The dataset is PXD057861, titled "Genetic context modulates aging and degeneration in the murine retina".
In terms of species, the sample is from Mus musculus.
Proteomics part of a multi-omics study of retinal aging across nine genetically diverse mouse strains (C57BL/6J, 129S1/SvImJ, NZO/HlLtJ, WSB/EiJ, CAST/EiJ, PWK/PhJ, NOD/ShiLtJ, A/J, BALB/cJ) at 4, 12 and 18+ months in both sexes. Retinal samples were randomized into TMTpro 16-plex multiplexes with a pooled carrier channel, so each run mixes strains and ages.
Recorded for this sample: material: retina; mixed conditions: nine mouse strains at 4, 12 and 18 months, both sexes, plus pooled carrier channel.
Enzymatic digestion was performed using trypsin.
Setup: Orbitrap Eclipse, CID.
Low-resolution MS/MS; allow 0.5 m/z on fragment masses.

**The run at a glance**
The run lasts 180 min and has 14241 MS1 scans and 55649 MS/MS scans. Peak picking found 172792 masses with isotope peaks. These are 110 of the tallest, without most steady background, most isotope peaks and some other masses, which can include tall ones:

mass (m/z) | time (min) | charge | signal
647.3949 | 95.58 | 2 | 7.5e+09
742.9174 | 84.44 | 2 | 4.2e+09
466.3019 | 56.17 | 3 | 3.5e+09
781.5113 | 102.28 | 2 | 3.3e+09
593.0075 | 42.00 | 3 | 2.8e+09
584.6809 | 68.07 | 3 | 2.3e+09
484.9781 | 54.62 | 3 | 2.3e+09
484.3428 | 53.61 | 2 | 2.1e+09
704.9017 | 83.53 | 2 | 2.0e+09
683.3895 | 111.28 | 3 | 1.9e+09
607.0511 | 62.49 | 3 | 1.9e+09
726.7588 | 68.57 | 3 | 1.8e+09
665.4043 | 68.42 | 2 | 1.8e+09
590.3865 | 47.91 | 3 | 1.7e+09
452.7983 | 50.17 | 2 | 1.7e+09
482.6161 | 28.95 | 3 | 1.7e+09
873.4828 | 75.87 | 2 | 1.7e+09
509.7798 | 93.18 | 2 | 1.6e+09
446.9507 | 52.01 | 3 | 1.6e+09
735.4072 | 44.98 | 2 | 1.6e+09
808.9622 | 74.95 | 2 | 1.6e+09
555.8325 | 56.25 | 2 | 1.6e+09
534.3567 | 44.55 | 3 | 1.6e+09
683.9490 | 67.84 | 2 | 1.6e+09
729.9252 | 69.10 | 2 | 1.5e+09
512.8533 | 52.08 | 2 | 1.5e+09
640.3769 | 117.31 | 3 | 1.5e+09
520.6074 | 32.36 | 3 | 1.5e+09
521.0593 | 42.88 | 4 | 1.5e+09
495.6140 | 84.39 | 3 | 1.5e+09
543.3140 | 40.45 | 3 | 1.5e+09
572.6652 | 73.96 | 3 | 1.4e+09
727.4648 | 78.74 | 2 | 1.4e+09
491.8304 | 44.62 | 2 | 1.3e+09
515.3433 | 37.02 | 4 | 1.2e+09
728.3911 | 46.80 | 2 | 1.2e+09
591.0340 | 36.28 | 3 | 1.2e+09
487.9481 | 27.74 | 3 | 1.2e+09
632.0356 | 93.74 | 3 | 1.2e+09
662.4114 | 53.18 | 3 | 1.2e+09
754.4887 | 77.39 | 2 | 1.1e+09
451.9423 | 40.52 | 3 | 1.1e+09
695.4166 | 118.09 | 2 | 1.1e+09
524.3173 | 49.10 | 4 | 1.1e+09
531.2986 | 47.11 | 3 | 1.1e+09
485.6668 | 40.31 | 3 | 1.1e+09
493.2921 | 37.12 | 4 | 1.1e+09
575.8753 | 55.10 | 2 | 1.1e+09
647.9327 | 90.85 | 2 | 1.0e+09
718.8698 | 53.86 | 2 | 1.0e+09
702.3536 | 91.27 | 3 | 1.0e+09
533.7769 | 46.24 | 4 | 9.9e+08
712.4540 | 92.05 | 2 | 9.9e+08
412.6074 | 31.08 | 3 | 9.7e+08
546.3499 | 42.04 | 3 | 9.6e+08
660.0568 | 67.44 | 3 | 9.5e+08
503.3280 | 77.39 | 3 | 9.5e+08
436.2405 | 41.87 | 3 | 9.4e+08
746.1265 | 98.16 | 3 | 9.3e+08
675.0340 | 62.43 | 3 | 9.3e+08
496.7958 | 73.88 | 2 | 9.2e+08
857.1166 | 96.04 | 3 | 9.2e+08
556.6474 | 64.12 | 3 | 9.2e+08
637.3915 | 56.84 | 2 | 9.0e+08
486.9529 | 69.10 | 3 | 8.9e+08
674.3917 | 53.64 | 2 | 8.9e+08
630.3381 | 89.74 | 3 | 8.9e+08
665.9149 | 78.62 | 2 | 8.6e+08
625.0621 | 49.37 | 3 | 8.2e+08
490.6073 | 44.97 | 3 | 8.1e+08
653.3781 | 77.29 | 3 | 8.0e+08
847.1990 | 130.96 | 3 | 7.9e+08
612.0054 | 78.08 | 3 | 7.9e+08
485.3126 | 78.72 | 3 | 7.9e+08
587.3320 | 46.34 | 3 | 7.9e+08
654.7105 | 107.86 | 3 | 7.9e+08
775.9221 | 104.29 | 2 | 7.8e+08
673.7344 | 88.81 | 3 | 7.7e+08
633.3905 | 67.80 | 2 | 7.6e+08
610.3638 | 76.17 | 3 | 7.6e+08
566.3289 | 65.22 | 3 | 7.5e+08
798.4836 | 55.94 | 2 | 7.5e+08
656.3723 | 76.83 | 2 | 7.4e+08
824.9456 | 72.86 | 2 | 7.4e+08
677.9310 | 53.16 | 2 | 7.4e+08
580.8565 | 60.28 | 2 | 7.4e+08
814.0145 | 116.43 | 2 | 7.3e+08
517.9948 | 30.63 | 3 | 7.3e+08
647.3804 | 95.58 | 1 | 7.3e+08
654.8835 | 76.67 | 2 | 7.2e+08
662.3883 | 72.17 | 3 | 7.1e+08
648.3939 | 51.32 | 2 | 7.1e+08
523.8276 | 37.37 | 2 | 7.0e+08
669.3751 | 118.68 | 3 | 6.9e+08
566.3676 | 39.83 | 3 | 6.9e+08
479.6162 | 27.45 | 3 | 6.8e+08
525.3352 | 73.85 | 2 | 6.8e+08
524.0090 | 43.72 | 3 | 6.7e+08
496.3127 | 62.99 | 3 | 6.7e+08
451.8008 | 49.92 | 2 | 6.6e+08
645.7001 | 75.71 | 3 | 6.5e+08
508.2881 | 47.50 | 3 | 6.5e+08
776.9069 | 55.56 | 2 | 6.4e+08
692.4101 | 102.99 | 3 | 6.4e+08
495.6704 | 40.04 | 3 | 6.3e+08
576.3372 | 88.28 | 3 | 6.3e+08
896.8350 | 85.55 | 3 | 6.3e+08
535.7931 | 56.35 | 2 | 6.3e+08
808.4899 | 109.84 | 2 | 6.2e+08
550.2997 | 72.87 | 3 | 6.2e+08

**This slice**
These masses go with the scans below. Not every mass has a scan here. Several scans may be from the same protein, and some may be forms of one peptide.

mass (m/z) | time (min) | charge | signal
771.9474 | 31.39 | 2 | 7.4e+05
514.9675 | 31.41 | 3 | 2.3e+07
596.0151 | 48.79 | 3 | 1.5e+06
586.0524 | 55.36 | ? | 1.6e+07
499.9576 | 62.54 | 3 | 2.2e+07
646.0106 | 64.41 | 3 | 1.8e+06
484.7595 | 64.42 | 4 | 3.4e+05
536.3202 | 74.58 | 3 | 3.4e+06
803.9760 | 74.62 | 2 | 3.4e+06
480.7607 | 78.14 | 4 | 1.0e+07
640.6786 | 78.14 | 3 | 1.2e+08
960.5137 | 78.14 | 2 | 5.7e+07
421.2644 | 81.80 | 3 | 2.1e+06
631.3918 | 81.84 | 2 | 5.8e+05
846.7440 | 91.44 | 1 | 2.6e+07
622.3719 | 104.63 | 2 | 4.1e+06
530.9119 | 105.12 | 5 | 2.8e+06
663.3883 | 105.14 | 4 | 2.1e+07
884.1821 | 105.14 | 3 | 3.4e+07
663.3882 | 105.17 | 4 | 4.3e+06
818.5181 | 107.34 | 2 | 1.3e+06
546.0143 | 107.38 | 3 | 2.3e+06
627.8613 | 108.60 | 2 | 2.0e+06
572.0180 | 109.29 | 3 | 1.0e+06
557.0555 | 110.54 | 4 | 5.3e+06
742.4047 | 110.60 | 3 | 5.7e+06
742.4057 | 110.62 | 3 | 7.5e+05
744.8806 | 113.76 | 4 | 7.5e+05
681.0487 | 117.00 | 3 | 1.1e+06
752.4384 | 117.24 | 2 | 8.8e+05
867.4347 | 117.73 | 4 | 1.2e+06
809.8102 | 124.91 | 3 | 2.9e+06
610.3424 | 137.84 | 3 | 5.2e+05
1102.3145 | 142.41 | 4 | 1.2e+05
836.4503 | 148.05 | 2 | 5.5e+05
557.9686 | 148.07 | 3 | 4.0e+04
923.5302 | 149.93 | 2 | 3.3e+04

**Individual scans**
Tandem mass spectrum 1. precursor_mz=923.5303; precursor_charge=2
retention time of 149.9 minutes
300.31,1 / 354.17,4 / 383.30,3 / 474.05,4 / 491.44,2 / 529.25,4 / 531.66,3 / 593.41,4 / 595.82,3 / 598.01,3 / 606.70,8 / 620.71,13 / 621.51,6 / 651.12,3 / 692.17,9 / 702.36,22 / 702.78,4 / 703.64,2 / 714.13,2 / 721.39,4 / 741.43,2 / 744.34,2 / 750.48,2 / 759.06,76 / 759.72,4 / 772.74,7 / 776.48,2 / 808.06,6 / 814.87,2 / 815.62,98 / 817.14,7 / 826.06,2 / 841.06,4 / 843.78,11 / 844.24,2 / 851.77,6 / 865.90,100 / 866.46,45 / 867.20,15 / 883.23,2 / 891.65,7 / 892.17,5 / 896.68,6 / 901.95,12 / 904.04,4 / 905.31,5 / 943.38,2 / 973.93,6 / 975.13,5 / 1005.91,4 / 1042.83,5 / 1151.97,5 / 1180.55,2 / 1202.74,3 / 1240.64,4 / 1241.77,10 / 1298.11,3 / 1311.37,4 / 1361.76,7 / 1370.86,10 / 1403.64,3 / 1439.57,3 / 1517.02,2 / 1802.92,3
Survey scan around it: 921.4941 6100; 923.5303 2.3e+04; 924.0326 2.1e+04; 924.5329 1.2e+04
Fragment matches: y7 776.48, y8 +E 905.31, y11 +PSL 1202.74, b4 741.43, b9 1240.64, b10 +Y 1403.64, b11 +L 1517.02
Putative peptide: [TMTpro]-EPLPSLEAVYLITP
Match probability: 90%
Alternatives: none

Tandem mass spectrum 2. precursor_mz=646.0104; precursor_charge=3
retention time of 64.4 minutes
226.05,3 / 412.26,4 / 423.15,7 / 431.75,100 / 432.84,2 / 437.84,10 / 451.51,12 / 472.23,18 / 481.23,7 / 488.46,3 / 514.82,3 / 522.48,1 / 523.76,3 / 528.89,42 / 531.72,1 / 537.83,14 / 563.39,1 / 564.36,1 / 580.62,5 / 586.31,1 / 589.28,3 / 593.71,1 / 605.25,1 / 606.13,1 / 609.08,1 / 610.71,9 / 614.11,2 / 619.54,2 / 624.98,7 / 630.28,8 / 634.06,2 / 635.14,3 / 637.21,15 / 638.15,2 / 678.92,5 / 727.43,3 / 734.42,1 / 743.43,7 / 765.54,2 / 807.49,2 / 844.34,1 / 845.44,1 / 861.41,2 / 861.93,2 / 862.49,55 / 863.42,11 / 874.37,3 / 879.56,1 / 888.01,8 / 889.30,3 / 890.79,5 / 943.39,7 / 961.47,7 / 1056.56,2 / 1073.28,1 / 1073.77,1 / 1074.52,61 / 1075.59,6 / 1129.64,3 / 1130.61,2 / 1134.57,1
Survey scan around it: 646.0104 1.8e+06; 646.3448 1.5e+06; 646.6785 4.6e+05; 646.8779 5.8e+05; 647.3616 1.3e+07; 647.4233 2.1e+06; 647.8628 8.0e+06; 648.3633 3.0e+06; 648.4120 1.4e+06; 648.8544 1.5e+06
Fragment matches: y1 +K[TMTpro] 451.51, y3 +GE 637.21, y5 +PQ 862.49, y5++ 431.75, y6++ +L 488.46, b3 +[TMTpro]-QMY 727.43, b4 +M[Oxidation] 874.37, b4++ 437.84, b5 +S 961.47, b5++ 481.23, b6 +L 1074.52, b6++ 537.83, b9++ +PQG 678.92, b5-H2O 943.39, b5-H2O++ 472.23, b6-H2O++ 528.89, y3 iso1 638.15, y5 iso1 863.42, b6 iso1 1075.59
Putative peptide: [TMTpro]-QMYM[Oxidation]SLPQGEK[TMTpro]
Match probability: 98%
Alternatives: none

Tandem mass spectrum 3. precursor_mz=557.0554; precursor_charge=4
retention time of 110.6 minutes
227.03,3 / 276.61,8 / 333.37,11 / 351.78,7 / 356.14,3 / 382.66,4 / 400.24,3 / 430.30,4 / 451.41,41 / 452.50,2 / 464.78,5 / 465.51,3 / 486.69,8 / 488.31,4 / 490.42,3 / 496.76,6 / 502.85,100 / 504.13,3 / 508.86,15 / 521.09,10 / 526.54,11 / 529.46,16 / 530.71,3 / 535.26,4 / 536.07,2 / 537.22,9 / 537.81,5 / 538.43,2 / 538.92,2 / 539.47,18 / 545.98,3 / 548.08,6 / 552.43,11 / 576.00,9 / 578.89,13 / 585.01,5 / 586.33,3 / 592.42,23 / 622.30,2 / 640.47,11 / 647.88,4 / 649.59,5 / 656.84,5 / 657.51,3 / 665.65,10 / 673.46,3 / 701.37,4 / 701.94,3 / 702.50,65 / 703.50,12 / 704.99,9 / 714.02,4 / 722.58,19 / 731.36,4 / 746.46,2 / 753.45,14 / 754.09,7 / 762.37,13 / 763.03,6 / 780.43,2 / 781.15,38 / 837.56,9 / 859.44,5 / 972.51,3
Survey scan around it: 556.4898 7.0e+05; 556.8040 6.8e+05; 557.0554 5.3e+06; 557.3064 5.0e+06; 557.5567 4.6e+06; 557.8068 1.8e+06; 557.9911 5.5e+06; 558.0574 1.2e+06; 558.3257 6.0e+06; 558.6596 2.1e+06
Fragment matches: y1 +K[TMTpro] 451.41, y2 +T 552.43, y3 +L 665.65, y3++ 333.37, y8++ 585.01, y9++ +E 649.59, y10++ +E 714.02, y11++ +P 762.37, b2 +[TMTpro]-SF 539.47, b3 +Y 702.50, b6++ +PEE 529.46, b7++ +V 578.89, b11++ 781.15, b12++ +L 837.56, y7-H2O++ 526.54, y8-H2O++ 576.00, y9-H2O++ 640.47, y10-H2O++ 704.99, b10-H2O++ 722.58, y1 iso1 452.50, b3 iso1 703.50
Putative peptide: [TMTpro]-SFYPEEVSSMVLTK[TMTpro]
Match probability: 99%
Alternatives: none

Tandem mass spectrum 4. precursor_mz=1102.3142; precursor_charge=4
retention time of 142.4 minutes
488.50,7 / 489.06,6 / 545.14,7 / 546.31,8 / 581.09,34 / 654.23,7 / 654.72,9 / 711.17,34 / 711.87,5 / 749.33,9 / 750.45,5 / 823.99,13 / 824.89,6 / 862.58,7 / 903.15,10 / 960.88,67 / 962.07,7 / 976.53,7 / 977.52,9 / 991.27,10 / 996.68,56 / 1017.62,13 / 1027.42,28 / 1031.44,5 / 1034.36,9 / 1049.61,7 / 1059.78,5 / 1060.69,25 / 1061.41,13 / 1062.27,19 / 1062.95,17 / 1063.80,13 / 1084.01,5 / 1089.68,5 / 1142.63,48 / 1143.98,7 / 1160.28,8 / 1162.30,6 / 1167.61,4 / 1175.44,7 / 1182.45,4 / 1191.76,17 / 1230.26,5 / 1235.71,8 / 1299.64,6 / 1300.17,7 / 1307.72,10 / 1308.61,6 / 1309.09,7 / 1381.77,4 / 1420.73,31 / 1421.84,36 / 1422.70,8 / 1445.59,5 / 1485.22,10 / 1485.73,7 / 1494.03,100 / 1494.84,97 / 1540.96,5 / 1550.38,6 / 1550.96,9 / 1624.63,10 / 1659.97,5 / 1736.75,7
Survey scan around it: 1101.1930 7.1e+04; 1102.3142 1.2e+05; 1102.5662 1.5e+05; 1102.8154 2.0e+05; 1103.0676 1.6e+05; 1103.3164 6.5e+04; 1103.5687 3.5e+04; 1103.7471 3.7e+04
Fragment matches: y11++ 823.99, y13++ +SA 903.15, y14++ +D 960.88, y16++ +SL 1060.69, y18++ +VY 1191.76, y23++ 1494.03, y24++ +L 1550.38, b4 749.33, b5 +I 862.58, b6 +N 976.53, b7 +I 1089.68, b8++ +A 581.09, b9 +F 1307.72, b9++ 654.72, b10 +L 1420.73, b10++ 711.17, b16++ 1062.95, b4 iso1 750.45, b9 iso1 1308.61
Putative peptide: [TMTpro]-TLTEINIAFLPYESQVYSLDSADSFQSFYSPHK[TMTpro]
Match probability: 90%
Alternatives: none

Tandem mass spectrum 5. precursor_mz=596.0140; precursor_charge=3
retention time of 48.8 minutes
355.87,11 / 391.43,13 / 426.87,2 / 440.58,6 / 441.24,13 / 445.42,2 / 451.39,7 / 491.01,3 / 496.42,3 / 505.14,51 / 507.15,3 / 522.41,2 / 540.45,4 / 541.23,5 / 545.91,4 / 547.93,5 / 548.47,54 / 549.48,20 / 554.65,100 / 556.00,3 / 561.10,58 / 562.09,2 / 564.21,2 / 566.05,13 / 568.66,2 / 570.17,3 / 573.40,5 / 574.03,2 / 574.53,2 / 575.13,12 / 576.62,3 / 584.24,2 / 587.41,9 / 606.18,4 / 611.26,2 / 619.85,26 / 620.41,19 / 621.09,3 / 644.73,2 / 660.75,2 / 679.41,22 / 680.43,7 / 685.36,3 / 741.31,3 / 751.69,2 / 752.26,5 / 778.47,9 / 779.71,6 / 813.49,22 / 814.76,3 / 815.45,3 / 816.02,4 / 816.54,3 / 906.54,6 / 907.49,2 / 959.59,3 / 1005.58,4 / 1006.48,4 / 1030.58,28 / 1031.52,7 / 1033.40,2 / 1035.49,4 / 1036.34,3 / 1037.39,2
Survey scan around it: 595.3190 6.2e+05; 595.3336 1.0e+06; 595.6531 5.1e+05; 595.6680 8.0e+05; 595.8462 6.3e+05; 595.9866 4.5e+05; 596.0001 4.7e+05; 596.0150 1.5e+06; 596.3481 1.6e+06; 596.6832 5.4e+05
Fragment matches: y1 +K[TMTpro] 451.39, y2 +P 548.47, y3 +M 679.41, y4 +V 778.47, y5 +Q 906.54, y6 +V 1005.58, b3 +[TMTpro]-GPN 573.40, b4++ +H 355.87, b5++ +A 391.43, b7++ +VQ 505.14, b8++ +V 554.65, b9++ +M 619.85, b2-H2O or b6++ 441.24, y2 iso1 549.48, y3 iso1 680.43, y5 iso1 907.49
Putative peptide: [TMTpro]-GPNHAVQVMPK[TMTpro]
Match probability: 99%
Alternatives: none

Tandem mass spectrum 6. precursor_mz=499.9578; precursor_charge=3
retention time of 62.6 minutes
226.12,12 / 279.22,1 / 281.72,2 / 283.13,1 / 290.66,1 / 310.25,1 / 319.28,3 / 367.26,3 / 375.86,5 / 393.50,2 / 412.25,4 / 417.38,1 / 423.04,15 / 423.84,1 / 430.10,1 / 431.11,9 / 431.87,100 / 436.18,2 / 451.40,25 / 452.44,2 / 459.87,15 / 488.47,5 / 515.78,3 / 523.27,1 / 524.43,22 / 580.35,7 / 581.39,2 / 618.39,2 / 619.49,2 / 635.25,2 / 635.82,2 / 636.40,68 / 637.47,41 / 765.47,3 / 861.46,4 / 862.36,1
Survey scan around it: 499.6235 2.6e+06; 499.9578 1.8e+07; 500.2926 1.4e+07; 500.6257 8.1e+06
Compared with scan 2, this peptide measures about 438.16 Da lighter. Shared peaks include that scan's y1, y5++ and y6++. Shifted by that mass, divided by the ion's charge: scan 2's b6 to 636.40 (b3 here), b9++ to 459.87 (b6++ here).
Fragment matches: y1 +K[TMTpro] 451.40, y1++ 226.12, y2 +E 580.35, y3++ +G 319.28, y4 +Q 765.47, y5++ +P 431.87, y6++ +L 488.47, b3 +[TMTpro]-MSL 636.40, b4++ +P 367.26, b5 +Q 861.46, b6++ +G 459.87, b7++ +E 524.43, b3-H2O 618.39, y1 iso1 452.44, y2 iso1 581.39, b5 iso1 862.36
Putative peptide: [TMTpro]-MSLPQGEK[TMTpro]
Match probability: 99%
Alternatives: none

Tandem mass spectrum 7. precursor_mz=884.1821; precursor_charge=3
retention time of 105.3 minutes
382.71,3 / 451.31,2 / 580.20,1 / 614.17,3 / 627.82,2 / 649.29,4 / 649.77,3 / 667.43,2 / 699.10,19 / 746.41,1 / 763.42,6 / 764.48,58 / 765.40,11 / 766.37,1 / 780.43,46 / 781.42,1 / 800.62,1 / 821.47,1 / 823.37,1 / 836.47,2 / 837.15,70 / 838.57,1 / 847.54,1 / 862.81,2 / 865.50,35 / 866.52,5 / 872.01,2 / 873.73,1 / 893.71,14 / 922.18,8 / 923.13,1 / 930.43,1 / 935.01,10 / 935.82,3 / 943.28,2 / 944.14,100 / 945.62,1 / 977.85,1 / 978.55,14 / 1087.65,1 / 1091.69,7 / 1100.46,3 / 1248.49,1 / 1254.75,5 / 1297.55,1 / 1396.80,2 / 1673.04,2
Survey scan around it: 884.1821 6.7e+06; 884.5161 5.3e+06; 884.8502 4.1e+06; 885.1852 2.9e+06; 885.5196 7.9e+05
Fragment matches: y1 +K[TMTpro] 451.31, y3 +SE 667.43, y4 +P 764.48, y4++ 382.71, y5 +T 865.50, y6 +I 978.55, y7 +L 1091.69, y8 +Y 1254.75, b8++ 614.17, b9++ +A 649.77, b10 +V 1396.80, b10++ 699.10, b11++ +Y 780.43, b12 +L 1673.04, b12++ 837.15, b13++ +I 893.71, b14++ +T 944.14, b17++ +PSE 1100.46, b14-H2O++ 935.01, y4 iso1 765.40, y5 iso1 866.52
Putative peptide: [TMTpro]-REPLPSLEAVYLITPSEK[TMTpro]
Match probability: 99%
Alternatives: none

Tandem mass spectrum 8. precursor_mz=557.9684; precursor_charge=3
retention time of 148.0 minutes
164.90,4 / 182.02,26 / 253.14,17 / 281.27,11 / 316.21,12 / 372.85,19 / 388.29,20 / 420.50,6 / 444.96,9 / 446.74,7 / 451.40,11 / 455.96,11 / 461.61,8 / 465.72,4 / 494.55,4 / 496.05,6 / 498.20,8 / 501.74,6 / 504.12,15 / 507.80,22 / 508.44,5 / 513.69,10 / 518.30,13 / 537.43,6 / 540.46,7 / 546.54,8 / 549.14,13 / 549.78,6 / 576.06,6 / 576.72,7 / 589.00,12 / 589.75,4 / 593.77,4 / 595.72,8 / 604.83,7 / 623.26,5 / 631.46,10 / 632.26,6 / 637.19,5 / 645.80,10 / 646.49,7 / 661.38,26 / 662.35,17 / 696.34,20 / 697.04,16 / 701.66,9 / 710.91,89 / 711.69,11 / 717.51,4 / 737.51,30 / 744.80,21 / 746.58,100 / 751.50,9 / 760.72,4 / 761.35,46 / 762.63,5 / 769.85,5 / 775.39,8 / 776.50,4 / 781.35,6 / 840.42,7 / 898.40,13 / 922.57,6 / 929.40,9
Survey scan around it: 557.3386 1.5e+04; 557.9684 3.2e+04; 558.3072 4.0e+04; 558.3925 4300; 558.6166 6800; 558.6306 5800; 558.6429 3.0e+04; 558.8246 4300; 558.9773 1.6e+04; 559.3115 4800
Fragment matches: y2 +FD 281.27, y8 781.35, b2 +[TMTpro]-NV 518.30, b3 +L 631.46, b4 +I 744.80, b6++ +FD 504.12, b8++ +LG 589.00, b12-H2O++ 761.35
Putative peptide: [TMTpro]-NVLIFDLGGGTFD
Match probability: 90%
Alternatives: none

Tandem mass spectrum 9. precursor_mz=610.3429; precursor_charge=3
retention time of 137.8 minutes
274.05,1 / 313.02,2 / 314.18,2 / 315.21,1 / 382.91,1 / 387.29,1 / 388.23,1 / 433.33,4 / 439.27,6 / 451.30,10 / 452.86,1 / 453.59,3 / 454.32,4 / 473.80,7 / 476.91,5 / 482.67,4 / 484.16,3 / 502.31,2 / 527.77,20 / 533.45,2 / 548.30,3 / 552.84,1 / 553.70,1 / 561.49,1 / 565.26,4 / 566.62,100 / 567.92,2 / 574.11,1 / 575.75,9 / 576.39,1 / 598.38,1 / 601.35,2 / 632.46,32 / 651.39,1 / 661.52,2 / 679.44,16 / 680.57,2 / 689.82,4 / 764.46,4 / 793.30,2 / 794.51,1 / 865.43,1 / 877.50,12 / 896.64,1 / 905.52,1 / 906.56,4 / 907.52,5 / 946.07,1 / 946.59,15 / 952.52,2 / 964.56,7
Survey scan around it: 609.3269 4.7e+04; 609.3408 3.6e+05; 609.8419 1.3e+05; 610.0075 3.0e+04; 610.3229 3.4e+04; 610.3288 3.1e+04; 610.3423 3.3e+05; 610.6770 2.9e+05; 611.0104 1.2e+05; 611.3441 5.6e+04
Fragment matches: y1 +K[TMTpro] 451.30, y3 +LD 679.44, y5 +SW 952.52, y5++ 476.91, y6++ +I 533.45, b4 764.46, b5 +I 877.50, b5++ 439.27, b6 +S 964.56, b7++ +W 575.75, b8++ +L 632.46, b9++ +D 689.82, y2-H2O 548.30, y3-H2O 661.52, b6-H2O 946.59, b6-H2O++ 473.80, y2 or b7-H2O++ 566.62, y3 iso1 680.57
Putative peptide: [TMTpro]-CNEIISWLDK[TMTpro]
Match probability: 99%
Alternatives: none

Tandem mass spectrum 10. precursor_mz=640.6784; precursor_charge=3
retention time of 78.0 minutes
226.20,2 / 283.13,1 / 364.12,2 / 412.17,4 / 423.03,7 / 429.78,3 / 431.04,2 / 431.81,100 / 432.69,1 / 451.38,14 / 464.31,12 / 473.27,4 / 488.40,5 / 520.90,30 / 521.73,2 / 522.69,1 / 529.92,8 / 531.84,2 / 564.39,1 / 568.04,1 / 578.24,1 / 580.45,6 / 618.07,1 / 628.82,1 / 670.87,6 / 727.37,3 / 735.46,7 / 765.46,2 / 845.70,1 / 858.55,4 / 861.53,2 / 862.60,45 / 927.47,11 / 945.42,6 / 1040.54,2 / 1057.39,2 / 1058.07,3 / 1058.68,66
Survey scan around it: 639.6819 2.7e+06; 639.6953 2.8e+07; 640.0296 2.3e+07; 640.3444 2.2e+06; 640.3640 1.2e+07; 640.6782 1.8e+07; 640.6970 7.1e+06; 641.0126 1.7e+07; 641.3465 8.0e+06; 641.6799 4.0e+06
Relative to scan 2, the neutral mass is about 16.00 Da lighter. The peaks in common include that scan's b3, y1, y5, y5++ and y6++. Shifted by that mass, divided by the ion's charge: that scan's b4 to 858.55, b5 to 945.42, b5++ to 473.27, b6 to 1058.68, b6++ to 529.92.
Fragment matches: y1 +K[TMTpro] 451.38, y1++ 226.20, y2 +E 580.45, y4 +QG 765.46, y5 +P 862.60, y5++ 431.81, y6++ +L 488.40, y7++ +S 531.84, b2 +[TMTpro]-QM 564.39, b3 +Y 727.37, b4 +M 858.55, b5 +S 945.42, b5++ 473.27, b6 +L 1058.68, b6++ 529.92, b9++ +PQG 670.87, y5-H2O++ 423.03, b5-H2O 927.47, b5-H2O++ 464.31, b6-H2O 1040.54, b6-H2O++ 520.90
Putative peptide: [TMTpro]-QMYMSLPQGEK[TMTpro]
Match probability: 99%
Alternatives: none

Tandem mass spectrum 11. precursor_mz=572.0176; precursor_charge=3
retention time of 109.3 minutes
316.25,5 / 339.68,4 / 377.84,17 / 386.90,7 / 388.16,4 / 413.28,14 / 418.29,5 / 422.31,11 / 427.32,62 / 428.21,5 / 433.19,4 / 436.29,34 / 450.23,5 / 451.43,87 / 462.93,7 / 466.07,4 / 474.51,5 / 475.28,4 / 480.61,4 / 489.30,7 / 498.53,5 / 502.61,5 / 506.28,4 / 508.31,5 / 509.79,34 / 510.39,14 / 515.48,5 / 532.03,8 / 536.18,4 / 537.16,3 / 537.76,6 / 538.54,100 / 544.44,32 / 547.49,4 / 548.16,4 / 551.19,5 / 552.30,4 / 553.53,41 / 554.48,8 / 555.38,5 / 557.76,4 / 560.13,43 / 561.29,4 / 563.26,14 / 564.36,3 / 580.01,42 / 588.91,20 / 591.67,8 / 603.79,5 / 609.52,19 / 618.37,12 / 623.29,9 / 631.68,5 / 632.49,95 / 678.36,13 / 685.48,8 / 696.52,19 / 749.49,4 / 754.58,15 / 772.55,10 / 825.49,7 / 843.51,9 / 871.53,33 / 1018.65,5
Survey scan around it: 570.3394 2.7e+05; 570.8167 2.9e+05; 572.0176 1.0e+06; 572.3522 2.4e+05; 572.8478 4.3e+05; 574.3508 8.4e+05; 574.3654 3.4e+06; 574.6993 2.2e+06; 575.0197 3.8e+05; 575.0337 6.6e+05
Fragment matches: y1 +K[TMTpro] 451.43, y2 +S 538.54, y3 +A 609.52, y4 +S 696.52, y5 +F 843.51, y5++ 422.31, y7++ +SV 515.48, b1 +[TMTpro]-L 418.29, b4 +GPL 685.48, b5 +S 772.55, b5++ 386.90, b6 +V 871.53, b6++ 436.29, b7 +F 1018.65, b7++ 509.79, b8++ +S 553.53, b9++ +A 588.91, b10++ +S 632.49, y5-H2O++ 413.28, b5-H2O 754.58, b5-H2O++ 377.84, b6-H2O++ 427.32, b9-H2O++ 580.01, a3 544.44
Putative peptide: [TMTpro]-LGPLSVFSASK[TMTpro]
Match probability: 99%
Alternatives: none

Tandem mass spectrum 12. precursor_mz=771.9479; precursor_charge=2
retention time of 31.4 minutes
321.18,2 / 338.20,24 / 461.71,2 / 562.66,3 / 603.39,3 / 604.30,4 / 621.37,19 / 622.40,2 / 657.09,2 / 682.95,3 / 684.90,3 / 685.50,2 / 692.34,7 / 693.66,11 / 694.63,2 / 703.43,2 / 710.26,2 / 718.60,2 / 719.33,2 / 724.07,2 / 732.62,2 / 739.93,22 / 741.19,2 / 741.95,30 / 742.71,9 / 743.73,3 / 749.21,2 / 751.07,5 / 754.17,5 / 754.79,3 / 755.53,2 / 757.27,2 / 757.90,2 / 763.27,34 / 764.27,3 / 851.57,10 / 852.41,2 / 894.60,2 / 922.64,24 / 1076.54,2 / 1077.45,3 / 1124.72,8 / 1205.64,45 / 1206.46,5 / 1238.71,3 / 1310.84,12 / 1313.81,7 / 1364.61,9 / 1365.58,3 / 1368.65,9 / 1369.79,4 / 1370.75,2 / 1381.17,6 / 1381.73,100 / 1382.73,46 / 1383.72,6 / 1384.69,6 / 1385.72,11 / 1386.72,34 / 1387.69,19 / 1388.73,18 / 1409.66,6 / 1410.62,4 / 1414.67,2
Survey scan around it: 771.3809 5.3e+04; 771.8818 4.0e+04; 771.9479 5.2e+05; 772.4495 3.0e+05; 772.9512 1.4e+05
Fragment matches: y2 +YR 338.20, y5 +PGE 621.37, y6 +A 692.34, y7 +K[TMTpro] 1124.72, b2 +[TMTpro]-NK[TMTpro] 851.57, b3 +A 922.64, b5 +PG 1076.54, b6 +E 1205.64, b7 +Y 1368.65, b7++ 684.90, y5-NH3 604.30, a3 894.60, prec-H2O++ 763.27, y5 iso1 622.40, b2 iso1 852.41, b6 iso1 1206.46, b7 iso1 1369.79
Putative peptide: [TMTpro]-NK[TMTpro]APGEYR
Match probability: 99%
Alternatives: none

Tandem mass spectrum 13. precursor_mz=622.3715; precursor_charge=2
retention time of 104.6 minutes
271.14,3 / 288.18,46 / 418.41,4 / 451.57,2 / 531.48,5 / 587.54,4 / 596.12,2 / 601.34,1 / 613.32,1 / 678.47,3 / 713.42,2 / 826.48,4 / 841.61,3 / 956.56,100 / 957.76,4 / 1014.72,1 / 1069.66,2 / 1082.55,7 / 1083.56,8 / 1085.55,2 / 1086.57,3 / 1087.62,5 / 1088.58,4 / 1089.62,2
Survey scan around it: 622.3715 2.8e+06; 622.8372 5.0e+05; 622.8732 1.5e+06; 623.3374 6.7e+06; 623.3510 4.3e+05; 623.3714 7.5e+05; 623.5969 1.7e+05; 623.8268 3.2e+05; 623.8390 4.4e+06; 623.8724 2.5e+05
Fragment matches: y2 +LR 288.18, y5 +FYD 713.42, y6 +I 826.48, b1 +[TMTpro]-L 418.41, b2 +I 531.48, b3 +F 678.47, b4 +Y 841.61, b5 +D 956.56, b6 +L 1069.66, y2-NH3 271.14
Putative peptide: [TMTpro]-LIFYDLR
Match probability: 90%
Alternatives: none

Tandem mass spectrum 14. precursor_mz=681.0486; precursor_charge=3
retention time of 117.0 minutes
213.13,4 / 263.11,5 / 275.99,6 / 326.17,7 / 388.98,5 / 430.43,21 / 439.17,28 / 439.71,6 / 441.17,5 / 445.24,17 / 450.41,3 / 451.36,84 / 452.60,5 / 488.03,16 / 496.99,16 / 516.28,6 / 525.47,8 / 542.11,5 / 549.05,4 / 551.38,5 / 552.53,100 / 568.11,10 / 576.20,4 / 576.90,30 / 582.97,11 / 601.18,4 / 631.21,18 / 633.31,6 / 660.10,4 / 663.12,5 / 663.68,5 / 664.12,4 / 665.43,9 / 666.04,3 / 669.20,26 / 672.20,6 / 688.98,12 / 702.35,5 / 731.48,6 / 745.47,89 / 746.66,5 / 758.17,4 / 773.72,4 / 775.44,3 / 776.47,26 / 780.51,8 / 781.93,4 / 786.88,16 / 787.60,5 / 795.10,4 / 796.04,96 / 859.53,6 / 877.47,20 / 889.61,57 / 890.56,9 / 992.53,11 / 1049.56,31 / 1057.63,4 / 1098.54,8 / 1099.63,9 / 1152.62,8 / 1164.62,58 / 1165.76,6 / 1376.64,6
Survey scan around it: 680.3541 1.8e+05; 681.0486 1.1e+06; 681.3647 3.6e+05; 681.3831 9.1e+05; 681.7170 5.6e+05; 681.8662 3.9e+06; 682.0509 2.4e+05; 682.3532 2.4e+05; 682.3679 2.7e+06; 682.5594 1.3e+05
Fragment matches: y1 +K[TMTpro] 451.36, y3++ +EA 326.17, y8 1164.62, y8++ 582.97, y10++ +VL 688.98, b4 665.43, b6 +VL 877.47, b6++ 439.17, b13++ 796.04, y3-H2O 633.31, b3-H2O 576.20, b6-H2O 859.53, b13-H2O++ 786.88, b7-H2O++ or y6-H2O++ 488.03, b7++ or y6++ 496.99, y7++ or b8++ 525.47, b7 or y6 992.53, y7 or b8 1049.56, y8 iso1 1165.76
Putative peptide: [TMTpro]-DSSAVLDGILDEAK[TMTpro]
Match probability: 55%
Alternatives: none

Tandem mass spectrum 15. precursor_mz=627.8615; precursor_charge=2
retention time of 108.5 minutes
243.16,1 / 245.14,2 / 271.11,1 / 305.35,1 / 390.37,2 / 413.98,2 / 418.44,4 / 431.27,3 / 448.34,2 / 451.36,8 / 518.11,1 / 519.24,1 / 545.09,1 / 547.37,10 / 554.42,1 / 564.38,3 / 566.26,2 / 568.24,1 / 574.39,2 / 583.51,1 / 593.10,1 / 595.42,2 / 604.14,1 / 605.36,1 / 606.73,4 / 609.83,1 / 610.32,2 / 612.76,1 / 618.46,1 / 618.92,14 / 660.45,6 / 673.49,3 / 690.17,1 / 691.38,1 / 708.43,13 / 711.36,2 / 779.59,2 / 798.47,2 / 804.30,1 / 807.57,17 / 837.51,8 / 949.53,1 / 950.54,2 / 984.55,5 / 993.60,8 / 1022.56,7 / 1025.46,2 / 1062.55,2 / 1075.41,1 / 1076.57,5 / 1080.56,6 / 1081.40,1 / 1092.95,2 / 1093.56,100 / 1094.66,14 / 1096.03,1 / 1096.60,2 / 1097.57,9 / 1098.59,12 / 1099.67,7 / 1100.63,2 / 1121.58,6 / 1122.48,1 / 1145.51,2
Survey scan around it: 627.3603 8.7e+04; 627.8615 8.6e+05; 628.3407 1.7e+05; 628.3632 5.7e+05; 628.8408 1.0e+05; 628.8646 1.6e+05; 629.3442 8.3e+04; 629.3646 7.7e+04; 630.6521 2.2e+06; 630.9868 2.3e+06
Fragment matches: y4 595.42, y5 +L 708.43, y6 +E 837.51, b1 +[TMTpro]-L 418.44, b2 +E 547.37, b3 +L 660.45, b4 +F 807.57, b5 +W 993.60, b6 +S 1080.56, y2-NH3 245.14, y3-NH3 431.27, a1 390.37, prec-H2O++ 618.92, b6 iso1 1081.40
Putative peptide: [TMTpro]-LELFWSR
Match probability: 99%
Alternatives: none

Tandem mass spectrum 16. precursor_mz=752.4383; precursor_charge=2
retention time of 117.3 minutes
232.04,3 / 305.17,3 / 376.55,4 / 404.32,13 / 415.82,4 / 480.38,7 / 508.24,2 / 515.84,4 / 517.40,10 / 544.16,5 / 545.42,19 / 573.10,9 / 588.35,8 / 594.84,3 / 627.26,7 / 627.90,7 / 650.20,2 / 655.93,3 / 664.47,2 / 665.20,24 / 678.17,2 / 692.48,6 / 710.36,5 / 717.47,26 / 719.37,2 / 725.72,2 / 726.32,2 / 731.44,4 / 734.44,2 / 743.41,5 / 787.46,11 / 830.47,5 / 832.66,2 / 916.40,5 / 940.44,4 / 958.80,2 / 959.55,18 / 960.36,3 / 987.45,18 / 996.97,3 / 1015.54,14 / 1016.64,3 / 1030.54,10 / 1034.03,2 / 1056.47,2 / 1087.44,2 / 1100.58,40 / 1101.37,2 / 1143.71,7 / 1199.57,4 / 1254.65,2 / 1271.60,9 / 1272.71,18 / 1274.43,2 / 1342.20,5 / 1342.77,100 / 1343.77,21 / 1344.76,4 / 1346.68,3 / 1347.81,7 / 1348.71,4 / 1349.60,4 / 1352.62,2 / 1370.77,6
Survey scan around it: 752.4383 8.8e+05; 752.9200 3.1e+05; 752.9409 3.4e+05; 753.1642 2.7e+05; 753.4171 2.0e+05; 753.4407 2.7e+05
Fragment matches: y2 +GR 232.04, y5 +ALE 545.42, y7 +LE 787.46, y8 +E 916.40, y9 +A 987.45, y10 +L 1100.58, b1 +[TMTpro]-V 404.32, b2 +L 517.40, b3 +A 588.35, b4 +E 717.47, b5 +L 830.47, b6 +E 959.55, b7 +A 1030.54, b8 +L 1143.71, b9 +E 1272.71, prec-H2O++ 743.41, b6 iso1 960.36
Putative peptide: [TMTpro]-VLAELEALEGR
Match probability: 99%
Alternatives: none

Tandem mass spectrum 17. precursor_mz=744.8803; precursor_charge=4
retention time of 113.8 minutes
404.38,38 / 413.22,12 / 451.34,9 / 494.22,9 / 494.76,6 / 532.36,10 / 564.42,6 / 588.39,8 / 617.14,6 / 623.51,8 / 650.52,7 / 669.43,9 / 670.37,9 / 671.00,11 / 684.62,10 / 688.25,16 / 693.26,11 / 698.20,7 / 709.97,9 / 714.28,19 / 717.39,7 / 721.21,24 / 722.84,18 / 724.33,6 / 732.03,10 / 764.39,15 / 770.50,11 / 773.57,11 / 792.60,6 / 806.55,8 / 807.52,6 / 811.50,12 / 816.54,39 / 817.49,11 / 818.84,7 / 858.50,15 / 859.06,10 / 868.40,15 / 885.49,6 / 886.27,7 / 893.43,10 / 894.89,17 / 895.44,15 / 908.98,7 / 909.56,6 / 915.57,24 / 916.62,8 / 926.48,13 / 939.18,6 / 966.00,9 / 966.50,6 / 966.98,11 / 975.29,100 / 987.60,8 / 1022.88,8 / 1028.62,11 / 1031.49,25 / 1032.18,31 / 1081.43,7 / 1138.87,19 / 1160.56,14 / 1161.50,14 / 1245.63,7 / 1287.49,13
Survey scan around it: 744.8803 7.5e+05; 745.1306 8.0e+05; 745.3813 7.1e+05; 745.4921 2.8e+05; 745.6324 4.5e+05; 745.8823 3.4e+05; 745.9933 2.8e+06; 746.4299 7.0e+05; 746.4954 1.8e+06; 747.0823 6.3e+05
Fragment matches: y5 669.43, y7 +AA 811.50, y8 +D 926.48, y9++ +H 532.36, y10 +P 1160.56, y13++ +FHT 773.57, y15++ +NE 894.89, y16++ +C[Carbamidomethyl] 975.29, y17++ +L 1031.49, y17+++ 688.25, y18+++ +V 721.21, y19++ +D 1138.87, y22++ +PSI 1287.49, b1 +[TMTpro]-V 404.38, b3 +PS 588.39, b5 +ID 816.54, b6 +V 915.57, b7 +L 1028.62, b13++ 908.98, b20+++ 868.40, y16-H2O++ 966.00, b12++ or y22+++ 858.50, b5 iso1 817.49, b6 iso1 916.62
Putative peptide: [TMTpro]-VPSIDVLC[Carbamidomethyl]NEFHTPHDAAFFLSR
Match probability: 99%
Alternatives: none

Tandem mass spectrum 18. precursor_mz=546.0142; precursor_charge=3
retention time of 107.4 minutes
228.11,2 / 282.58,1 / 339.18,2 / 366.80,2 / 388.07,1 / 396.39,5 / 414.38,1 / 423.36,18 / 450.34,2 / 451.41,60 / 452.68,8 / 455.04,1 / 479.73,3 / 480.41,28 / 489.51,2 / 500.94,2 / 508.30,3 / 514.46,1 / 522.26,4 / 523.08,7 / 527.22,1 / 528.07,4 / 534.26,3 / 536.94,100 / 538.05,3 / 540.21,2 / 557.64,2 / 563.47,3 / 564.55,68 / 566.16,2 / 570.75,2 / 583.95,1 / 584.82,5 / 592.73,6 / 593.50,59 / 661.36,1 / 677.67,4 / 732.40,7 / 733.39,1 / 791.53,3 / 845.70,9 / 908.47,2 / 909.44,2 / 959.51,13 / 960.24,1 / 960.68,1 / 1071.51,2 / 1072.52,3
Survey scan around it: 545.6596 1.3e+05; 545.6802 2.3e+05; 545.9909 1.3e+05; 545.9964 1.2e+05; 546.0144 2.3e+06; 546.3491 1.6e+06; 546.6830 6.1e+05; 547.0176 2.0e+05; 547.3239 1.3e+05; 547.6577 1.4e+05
Fragment matches: y1 +K[TMTpro] 451.41, y2 +L 564.55, y3 +I 677.67, y4 +N 791.53, y4++ 396.39, b4 732.40, b4++ 366.80, b5 +I 845.70, b5++ 423.36, b6 +N 959.51, b6++ 480.41, b7 +I 1072.52, b7++ 536.94, b8++ +L 593.50, b7-H2O++ 528.07, b4 iso1 733.39
Putative peptide: [TMTpro]-LQDAINILK[TMTpro]
Match probability: 90%
Alternatives: none

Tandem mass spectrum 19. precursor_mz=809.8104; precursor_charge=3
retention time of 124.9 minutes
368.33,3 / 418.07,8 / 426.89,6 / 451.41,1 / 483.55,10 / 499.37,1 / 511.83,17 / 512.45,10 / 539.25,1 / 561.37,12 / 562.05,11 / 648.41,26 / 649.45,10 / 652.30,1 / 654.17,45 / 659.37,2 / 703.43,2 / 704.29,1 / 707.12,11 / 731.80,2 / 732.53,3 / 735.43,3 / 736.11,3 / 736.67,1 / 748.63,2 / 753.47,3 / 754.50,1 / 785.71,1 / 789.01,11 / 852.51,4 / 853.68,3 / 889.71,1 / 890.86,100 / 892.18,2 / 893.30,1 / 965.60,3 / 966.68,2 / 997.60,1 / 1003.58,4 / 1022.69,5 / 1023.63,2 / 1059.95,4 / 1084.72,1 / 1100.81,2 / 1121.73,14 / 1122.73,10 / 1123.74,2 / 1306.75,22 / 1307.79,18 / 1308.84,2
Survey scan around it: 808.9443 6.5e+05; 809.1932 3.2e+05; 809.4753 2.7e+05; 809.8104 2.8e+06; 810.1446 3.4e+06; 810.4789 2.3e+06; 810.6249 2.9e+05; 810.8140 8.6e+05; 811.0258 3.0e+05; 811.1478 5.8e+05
Fragment matches: y6 648.41, y9 +PEK[TMTpro] 1306.75, y9++ 654.17, y10++ +V 703.43, b4 753.47, b5 +V 852.51, b5++ 426.89, b6 +L 965.60, b6++ 483.55, b7 +G 1022.69, b7++ 511.83, b8 +V 1121.73, b8++ 561.37, b11++ +PEK[TMTpro] 890.86, b13++ +PQ 1003.58, b14++ +I 1059.95, b4-H2O 735.43, y6 iso1 649.45, b4 iso1 754.50, b5 iso1 853.68, b6 iso1 966.68, b7 iso1 1023.63, b8 iso1 1122.73, y9 iso1 1307.79
Putative peptide: [TMTpro]-AYLTVLGVPEK[TMTpro]PQISGF
Match probability: 99%
Alternatives: none

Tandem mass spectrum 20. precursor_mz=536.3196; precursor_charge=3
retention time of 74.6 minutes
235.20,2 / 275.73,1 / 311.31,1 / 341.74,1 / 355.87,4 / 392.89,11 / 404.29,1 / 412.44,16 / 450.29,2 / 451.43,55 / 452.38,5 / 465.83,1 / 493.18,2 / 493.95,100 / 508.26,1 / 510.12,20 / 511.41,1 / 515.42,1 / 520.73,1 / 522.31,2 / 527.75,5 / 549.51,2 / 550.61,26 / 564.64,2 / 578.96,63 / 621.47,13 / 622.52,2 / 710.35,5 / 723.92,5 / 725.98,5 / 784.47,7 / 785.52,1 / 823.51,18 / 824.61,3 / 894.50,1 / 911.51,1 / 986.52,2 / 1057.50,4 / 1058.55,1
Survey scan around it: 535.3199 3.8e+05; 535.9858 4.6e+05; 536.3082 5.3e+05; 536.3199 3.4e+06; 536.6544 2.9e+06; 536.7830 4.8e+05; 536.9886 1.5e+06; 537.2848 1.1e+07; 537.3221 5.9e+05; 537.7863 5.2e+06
Fragment matches: y1 +K[TMTpro] 451.43, y3 +AV 621.47, y4 +Y 784.47, y4++ 392.89, b3 +[TMTpro]-QNY 710.35, b3++ 355.87, b4 +L 823.51, b4++ 412.44, b5 +Y 986.52, b5++ 493.95, b6 +A 1057.50, b7++ +V 578.96, y1 iso1 452.38, y3 iso1 622.52, y4 iso1 785.52, b4 iso1 824.61, b6 iso1 1058.55
Putative peptide: [TMTpro]-QNYLYAVK[TMTpro]
Match probability: 99%
Alternatives: none

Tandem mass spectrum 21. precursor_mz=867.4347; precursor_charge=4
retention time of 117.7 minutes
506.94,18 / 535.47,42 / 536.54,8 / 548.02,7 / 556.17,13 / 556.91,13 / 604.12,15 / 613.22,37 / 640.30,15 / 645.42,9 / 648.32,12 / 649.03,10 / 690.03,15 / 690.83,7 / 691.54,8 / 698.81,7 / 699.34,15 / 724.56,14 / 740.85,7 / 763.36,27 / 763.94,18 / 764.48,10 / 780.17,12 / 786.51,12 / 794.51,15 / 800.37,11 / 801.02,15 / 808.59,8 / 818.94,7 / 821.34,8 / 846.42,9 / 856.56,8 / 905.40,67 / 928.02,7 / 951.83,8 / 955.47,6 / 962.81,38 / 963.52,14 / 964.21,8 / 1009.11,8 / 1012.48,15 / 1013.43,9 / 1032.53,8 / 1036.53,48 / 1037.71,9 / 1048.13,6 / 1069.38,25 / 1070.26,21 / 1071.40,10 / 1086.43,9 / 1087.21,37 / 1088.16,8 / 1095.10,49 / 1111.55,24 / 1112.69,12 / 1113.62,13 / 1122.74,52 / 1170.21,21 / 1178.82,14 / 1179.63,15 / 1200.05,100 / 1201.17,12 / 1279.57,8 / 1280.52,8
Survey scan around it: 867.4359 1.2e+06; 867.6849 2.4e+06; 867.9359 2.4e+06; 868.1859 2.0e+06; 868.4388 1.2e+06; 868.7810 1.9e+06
Fragment matches: y10 1069.38, y10++ 535.47, y12 +PI 1279.57, y12++ 640.30, y13++ +K[TMTpro] 856.56, y14++ +P 905.40, y15++ +D 962.81, y17++ +TF 1086.43, y19++ +IA 1178.82, b5 955.47, b6 +G 1012.48, b7 +V 1111.55, b16++ 1200.05, b6 iso1 1013.43, y10 iso1 1070.26, b7 iso1 1112.69, y12 iso1 1280.52
Putative peptide: [TMTpro]-VC[Carbamidomethyl]EDFGVIATFDPK[TMTpro]PIPGNWNGAGC[Carbamidomethyl]H
Match probability: 90%
Alternatives: none

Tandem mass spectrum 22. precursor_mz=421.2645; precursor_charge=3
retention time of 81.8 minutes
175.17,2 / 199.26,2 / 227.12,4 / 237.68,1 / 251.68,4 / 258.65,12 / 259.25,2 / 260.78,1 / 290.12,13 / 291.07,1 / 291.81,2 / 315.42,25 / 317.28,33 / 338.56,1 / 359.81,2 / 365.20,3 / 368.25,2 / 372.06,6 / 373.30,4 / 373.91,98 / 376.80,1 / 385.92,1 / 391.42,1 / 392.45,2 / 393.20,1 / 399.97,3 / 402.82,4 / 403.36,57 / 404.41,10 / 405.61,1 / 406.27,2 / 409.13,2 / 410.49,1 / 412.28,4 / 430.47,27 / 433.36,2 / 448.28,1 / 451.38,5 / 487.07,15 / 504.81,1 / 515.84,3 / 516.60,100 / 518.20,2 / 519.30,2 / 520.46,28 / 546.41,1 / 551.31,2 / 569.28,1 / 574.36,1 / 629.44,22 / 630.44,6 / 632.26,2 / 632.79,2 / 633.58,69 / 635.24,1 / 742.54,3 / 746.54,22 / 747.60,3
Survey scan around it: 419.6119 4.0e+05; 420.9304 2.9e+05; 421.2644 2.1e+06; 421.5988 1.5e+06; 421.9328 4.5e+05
Fragment matches: y2 +DR 290.12, y3 +L 403.36, y4 +I 516.60, y4++ 258.65, y5 +L 629.44, y5++ 315.42, y6 +L 742.54, y6++ 372.06, b2 +[TMTpro]-SQ 520.46, b3 +L 633.58, b3++ 317.28, b4 +L 746.54, b4++ 373.91, b5++ +I 430.47, b6++ +L 487.07, y3 iso1 404.41, y5 iso1 630.44, b4 iso1 747.60
Putative peptide: [TMTpro]-SQLLILDR
Match probability: 95%
Alternatives: [TMTpro]-SQLLIIDR, 5%

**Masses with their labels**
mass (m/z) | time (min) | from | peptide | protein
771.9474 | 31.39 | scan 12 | [TMTpro]-NK[TMTpro]APGEYR | Stxbp1
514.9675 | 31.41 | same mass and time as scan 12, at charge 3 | [TMTpro]-NK[TMTpro]APGEYR | Stxbp1
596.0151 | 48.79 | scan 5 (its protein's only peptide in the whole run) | [TMTpro]-GPNHAVQVMPK[TMTpro] | Glra3 (rests on one peptide)
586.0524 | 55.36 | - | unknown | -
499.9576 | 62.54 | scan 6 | [TMTpro]-MSLPQGEK[TMTpro] | Glul
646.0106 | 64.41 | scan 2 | [TMTpro]-QMYM[Oxidation]SLPQGEK[TMTpro] | Glul
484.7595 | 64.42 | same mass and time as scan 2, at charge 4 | [TMTpro]-QMYM[Oxidation]SLPQGEK[TMTpro] | Glul
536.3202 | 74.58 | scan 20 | [TMTpro]-QNYLYAVK[TMTpro] | Ndufc2
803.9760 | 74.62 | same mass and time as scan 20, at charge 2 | [TMTpro]-QNYLYAVK[TMTpro] | Ndufc2
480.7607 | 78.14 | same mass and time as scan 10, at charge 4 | [TMTpro]-QMYMSLPQGEK[TMTpro] | Glul
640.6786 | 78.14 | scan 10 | [TMTpro]-QMYMSLPQGEK[TMTpro] | Glul
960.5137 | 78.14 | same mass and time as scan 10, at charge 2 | [TMTpro]-QMYMSLPQGEK[TMTpro] | Glul
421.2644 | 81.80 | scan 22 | [TMTpro]-SQLLILDR | Stxbp1 (or a close relative)
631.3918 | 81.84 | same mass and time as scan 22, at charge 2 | [TMTpro]-SQLLILDR | Stxbp1 (or a close relative)
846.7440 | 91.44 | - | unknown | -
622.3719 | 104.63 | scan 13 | [TMTpro]-LIFYDLR | Kars1 (or a close relative)
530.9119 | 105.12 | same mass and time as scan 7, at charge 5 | [TMTpro]-REPLPSLEAVYLITPSEK[TMTpro] | Stxbp1
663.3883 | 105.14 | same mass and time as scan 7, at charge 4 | [TMTpro]-REPLPSLEAVYLITPSEK[TMTpro] | Stxbp1
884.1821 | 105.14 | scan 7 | [TMTpro]-REPLPSLEAVYLITPSEK[TMTpro] | Stxbp1
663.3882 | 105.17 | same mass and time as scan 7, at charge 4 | [TMTpro]-REPLPSLEAVYLITPSEK[TMTpro] | Stxbp1
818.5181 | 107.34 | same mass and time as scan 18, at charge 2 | [TMTpro]-LQDAINILK[TMTpro] | -
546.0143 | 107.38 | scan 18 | [TMTpro]-LQDAINILK[TMTpro] | -
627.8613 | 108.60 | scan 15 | [TMTpro]-LELFWSR | Cltc
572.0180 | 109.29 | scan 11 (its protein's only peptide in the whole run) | [TMTpro]-LGPLSVFSASK[TMTpro] | Rhpn2 (rests on one peptide)
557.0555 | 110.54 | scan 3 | [TMTpro]-SFYPEEVSSMVLTK[TMTpro] | Hspa8
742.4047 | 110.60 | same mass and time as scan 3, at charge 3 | [TMTpro]-SFYPEEVSSMVLTK[TMTpro] | Hspa8
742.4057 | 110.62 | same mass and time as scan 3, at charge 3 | [TMTpro]-SFYPEEVSSMVLTK[TMTpro] | Hspa8
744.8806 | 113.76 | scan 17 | [TMTpro]-VPSIDVLC[Carbamidomethyl]NEFHTPHDAAFFLSR | Thoc2
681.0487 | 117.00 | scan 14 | [TMTpro]-DSSAVLDGILDEAK[TMTpro] (uncertain) | Lama2, if the peptide is right
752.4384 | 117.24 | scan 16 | [TMTpro]-VLAELEALEGR | Pck2
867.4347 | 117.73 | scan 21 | [TMTpro]-VC[Carbamidomethyl]EDFGVIATFDPK[TMTpro]PIPGNWNGAGC[Carbamidomethyl]H | Glul
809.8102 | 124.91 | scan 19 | [TMTpro]-AYLTVLGVPEK[TMTpro]PQISGF | Cadm2
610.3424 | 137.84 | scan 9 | [TMTpro]-CNEIISWLDK[TMTpro] | Hspa8
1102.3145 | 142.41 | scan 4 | [TMTpro]-TLTEINIAFLPYESQVYSLDSADSFQSFYSPHK[TMTpro] | Stxbp1
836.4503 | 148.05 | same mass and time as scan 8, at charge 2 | [TMTpro]-NVLIFDLGGGTFD | Hspa8 (or a close relative)
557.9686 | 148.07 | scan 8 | [TMTpro]-NVLIFDLGGGTFD | Hspa8 (or a close relative)
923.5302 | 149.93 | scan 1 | [TMTpro]-EPLPSLEAVYLITP | Stxbp1

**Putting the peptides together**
- Scans 1, 4, 7, 12 and 22: 5 peptides of Syntaxin-binding protein 1 (Stxbp1, O08599). These scans cover residues 65-82, 129-161, 228-235 and 525-532 of its 594 residues. 1 of the peptides could also come from a close relative.
- Scans 2, 6, 10 and 21: 3 peptides of Glutamine synthetase (Glul, P15105). These scans cover residues 15-25 and 228-253 of its 373 residues.
- Scans 3, 8 and 9: 3 peptides of Heat shock cognate 71 kDa protein (Hspa8, P63017). These scans cover residues 113-126, 194-206 and 574-583 of its 646 residues. 1 of the peptides could also come from a close relative.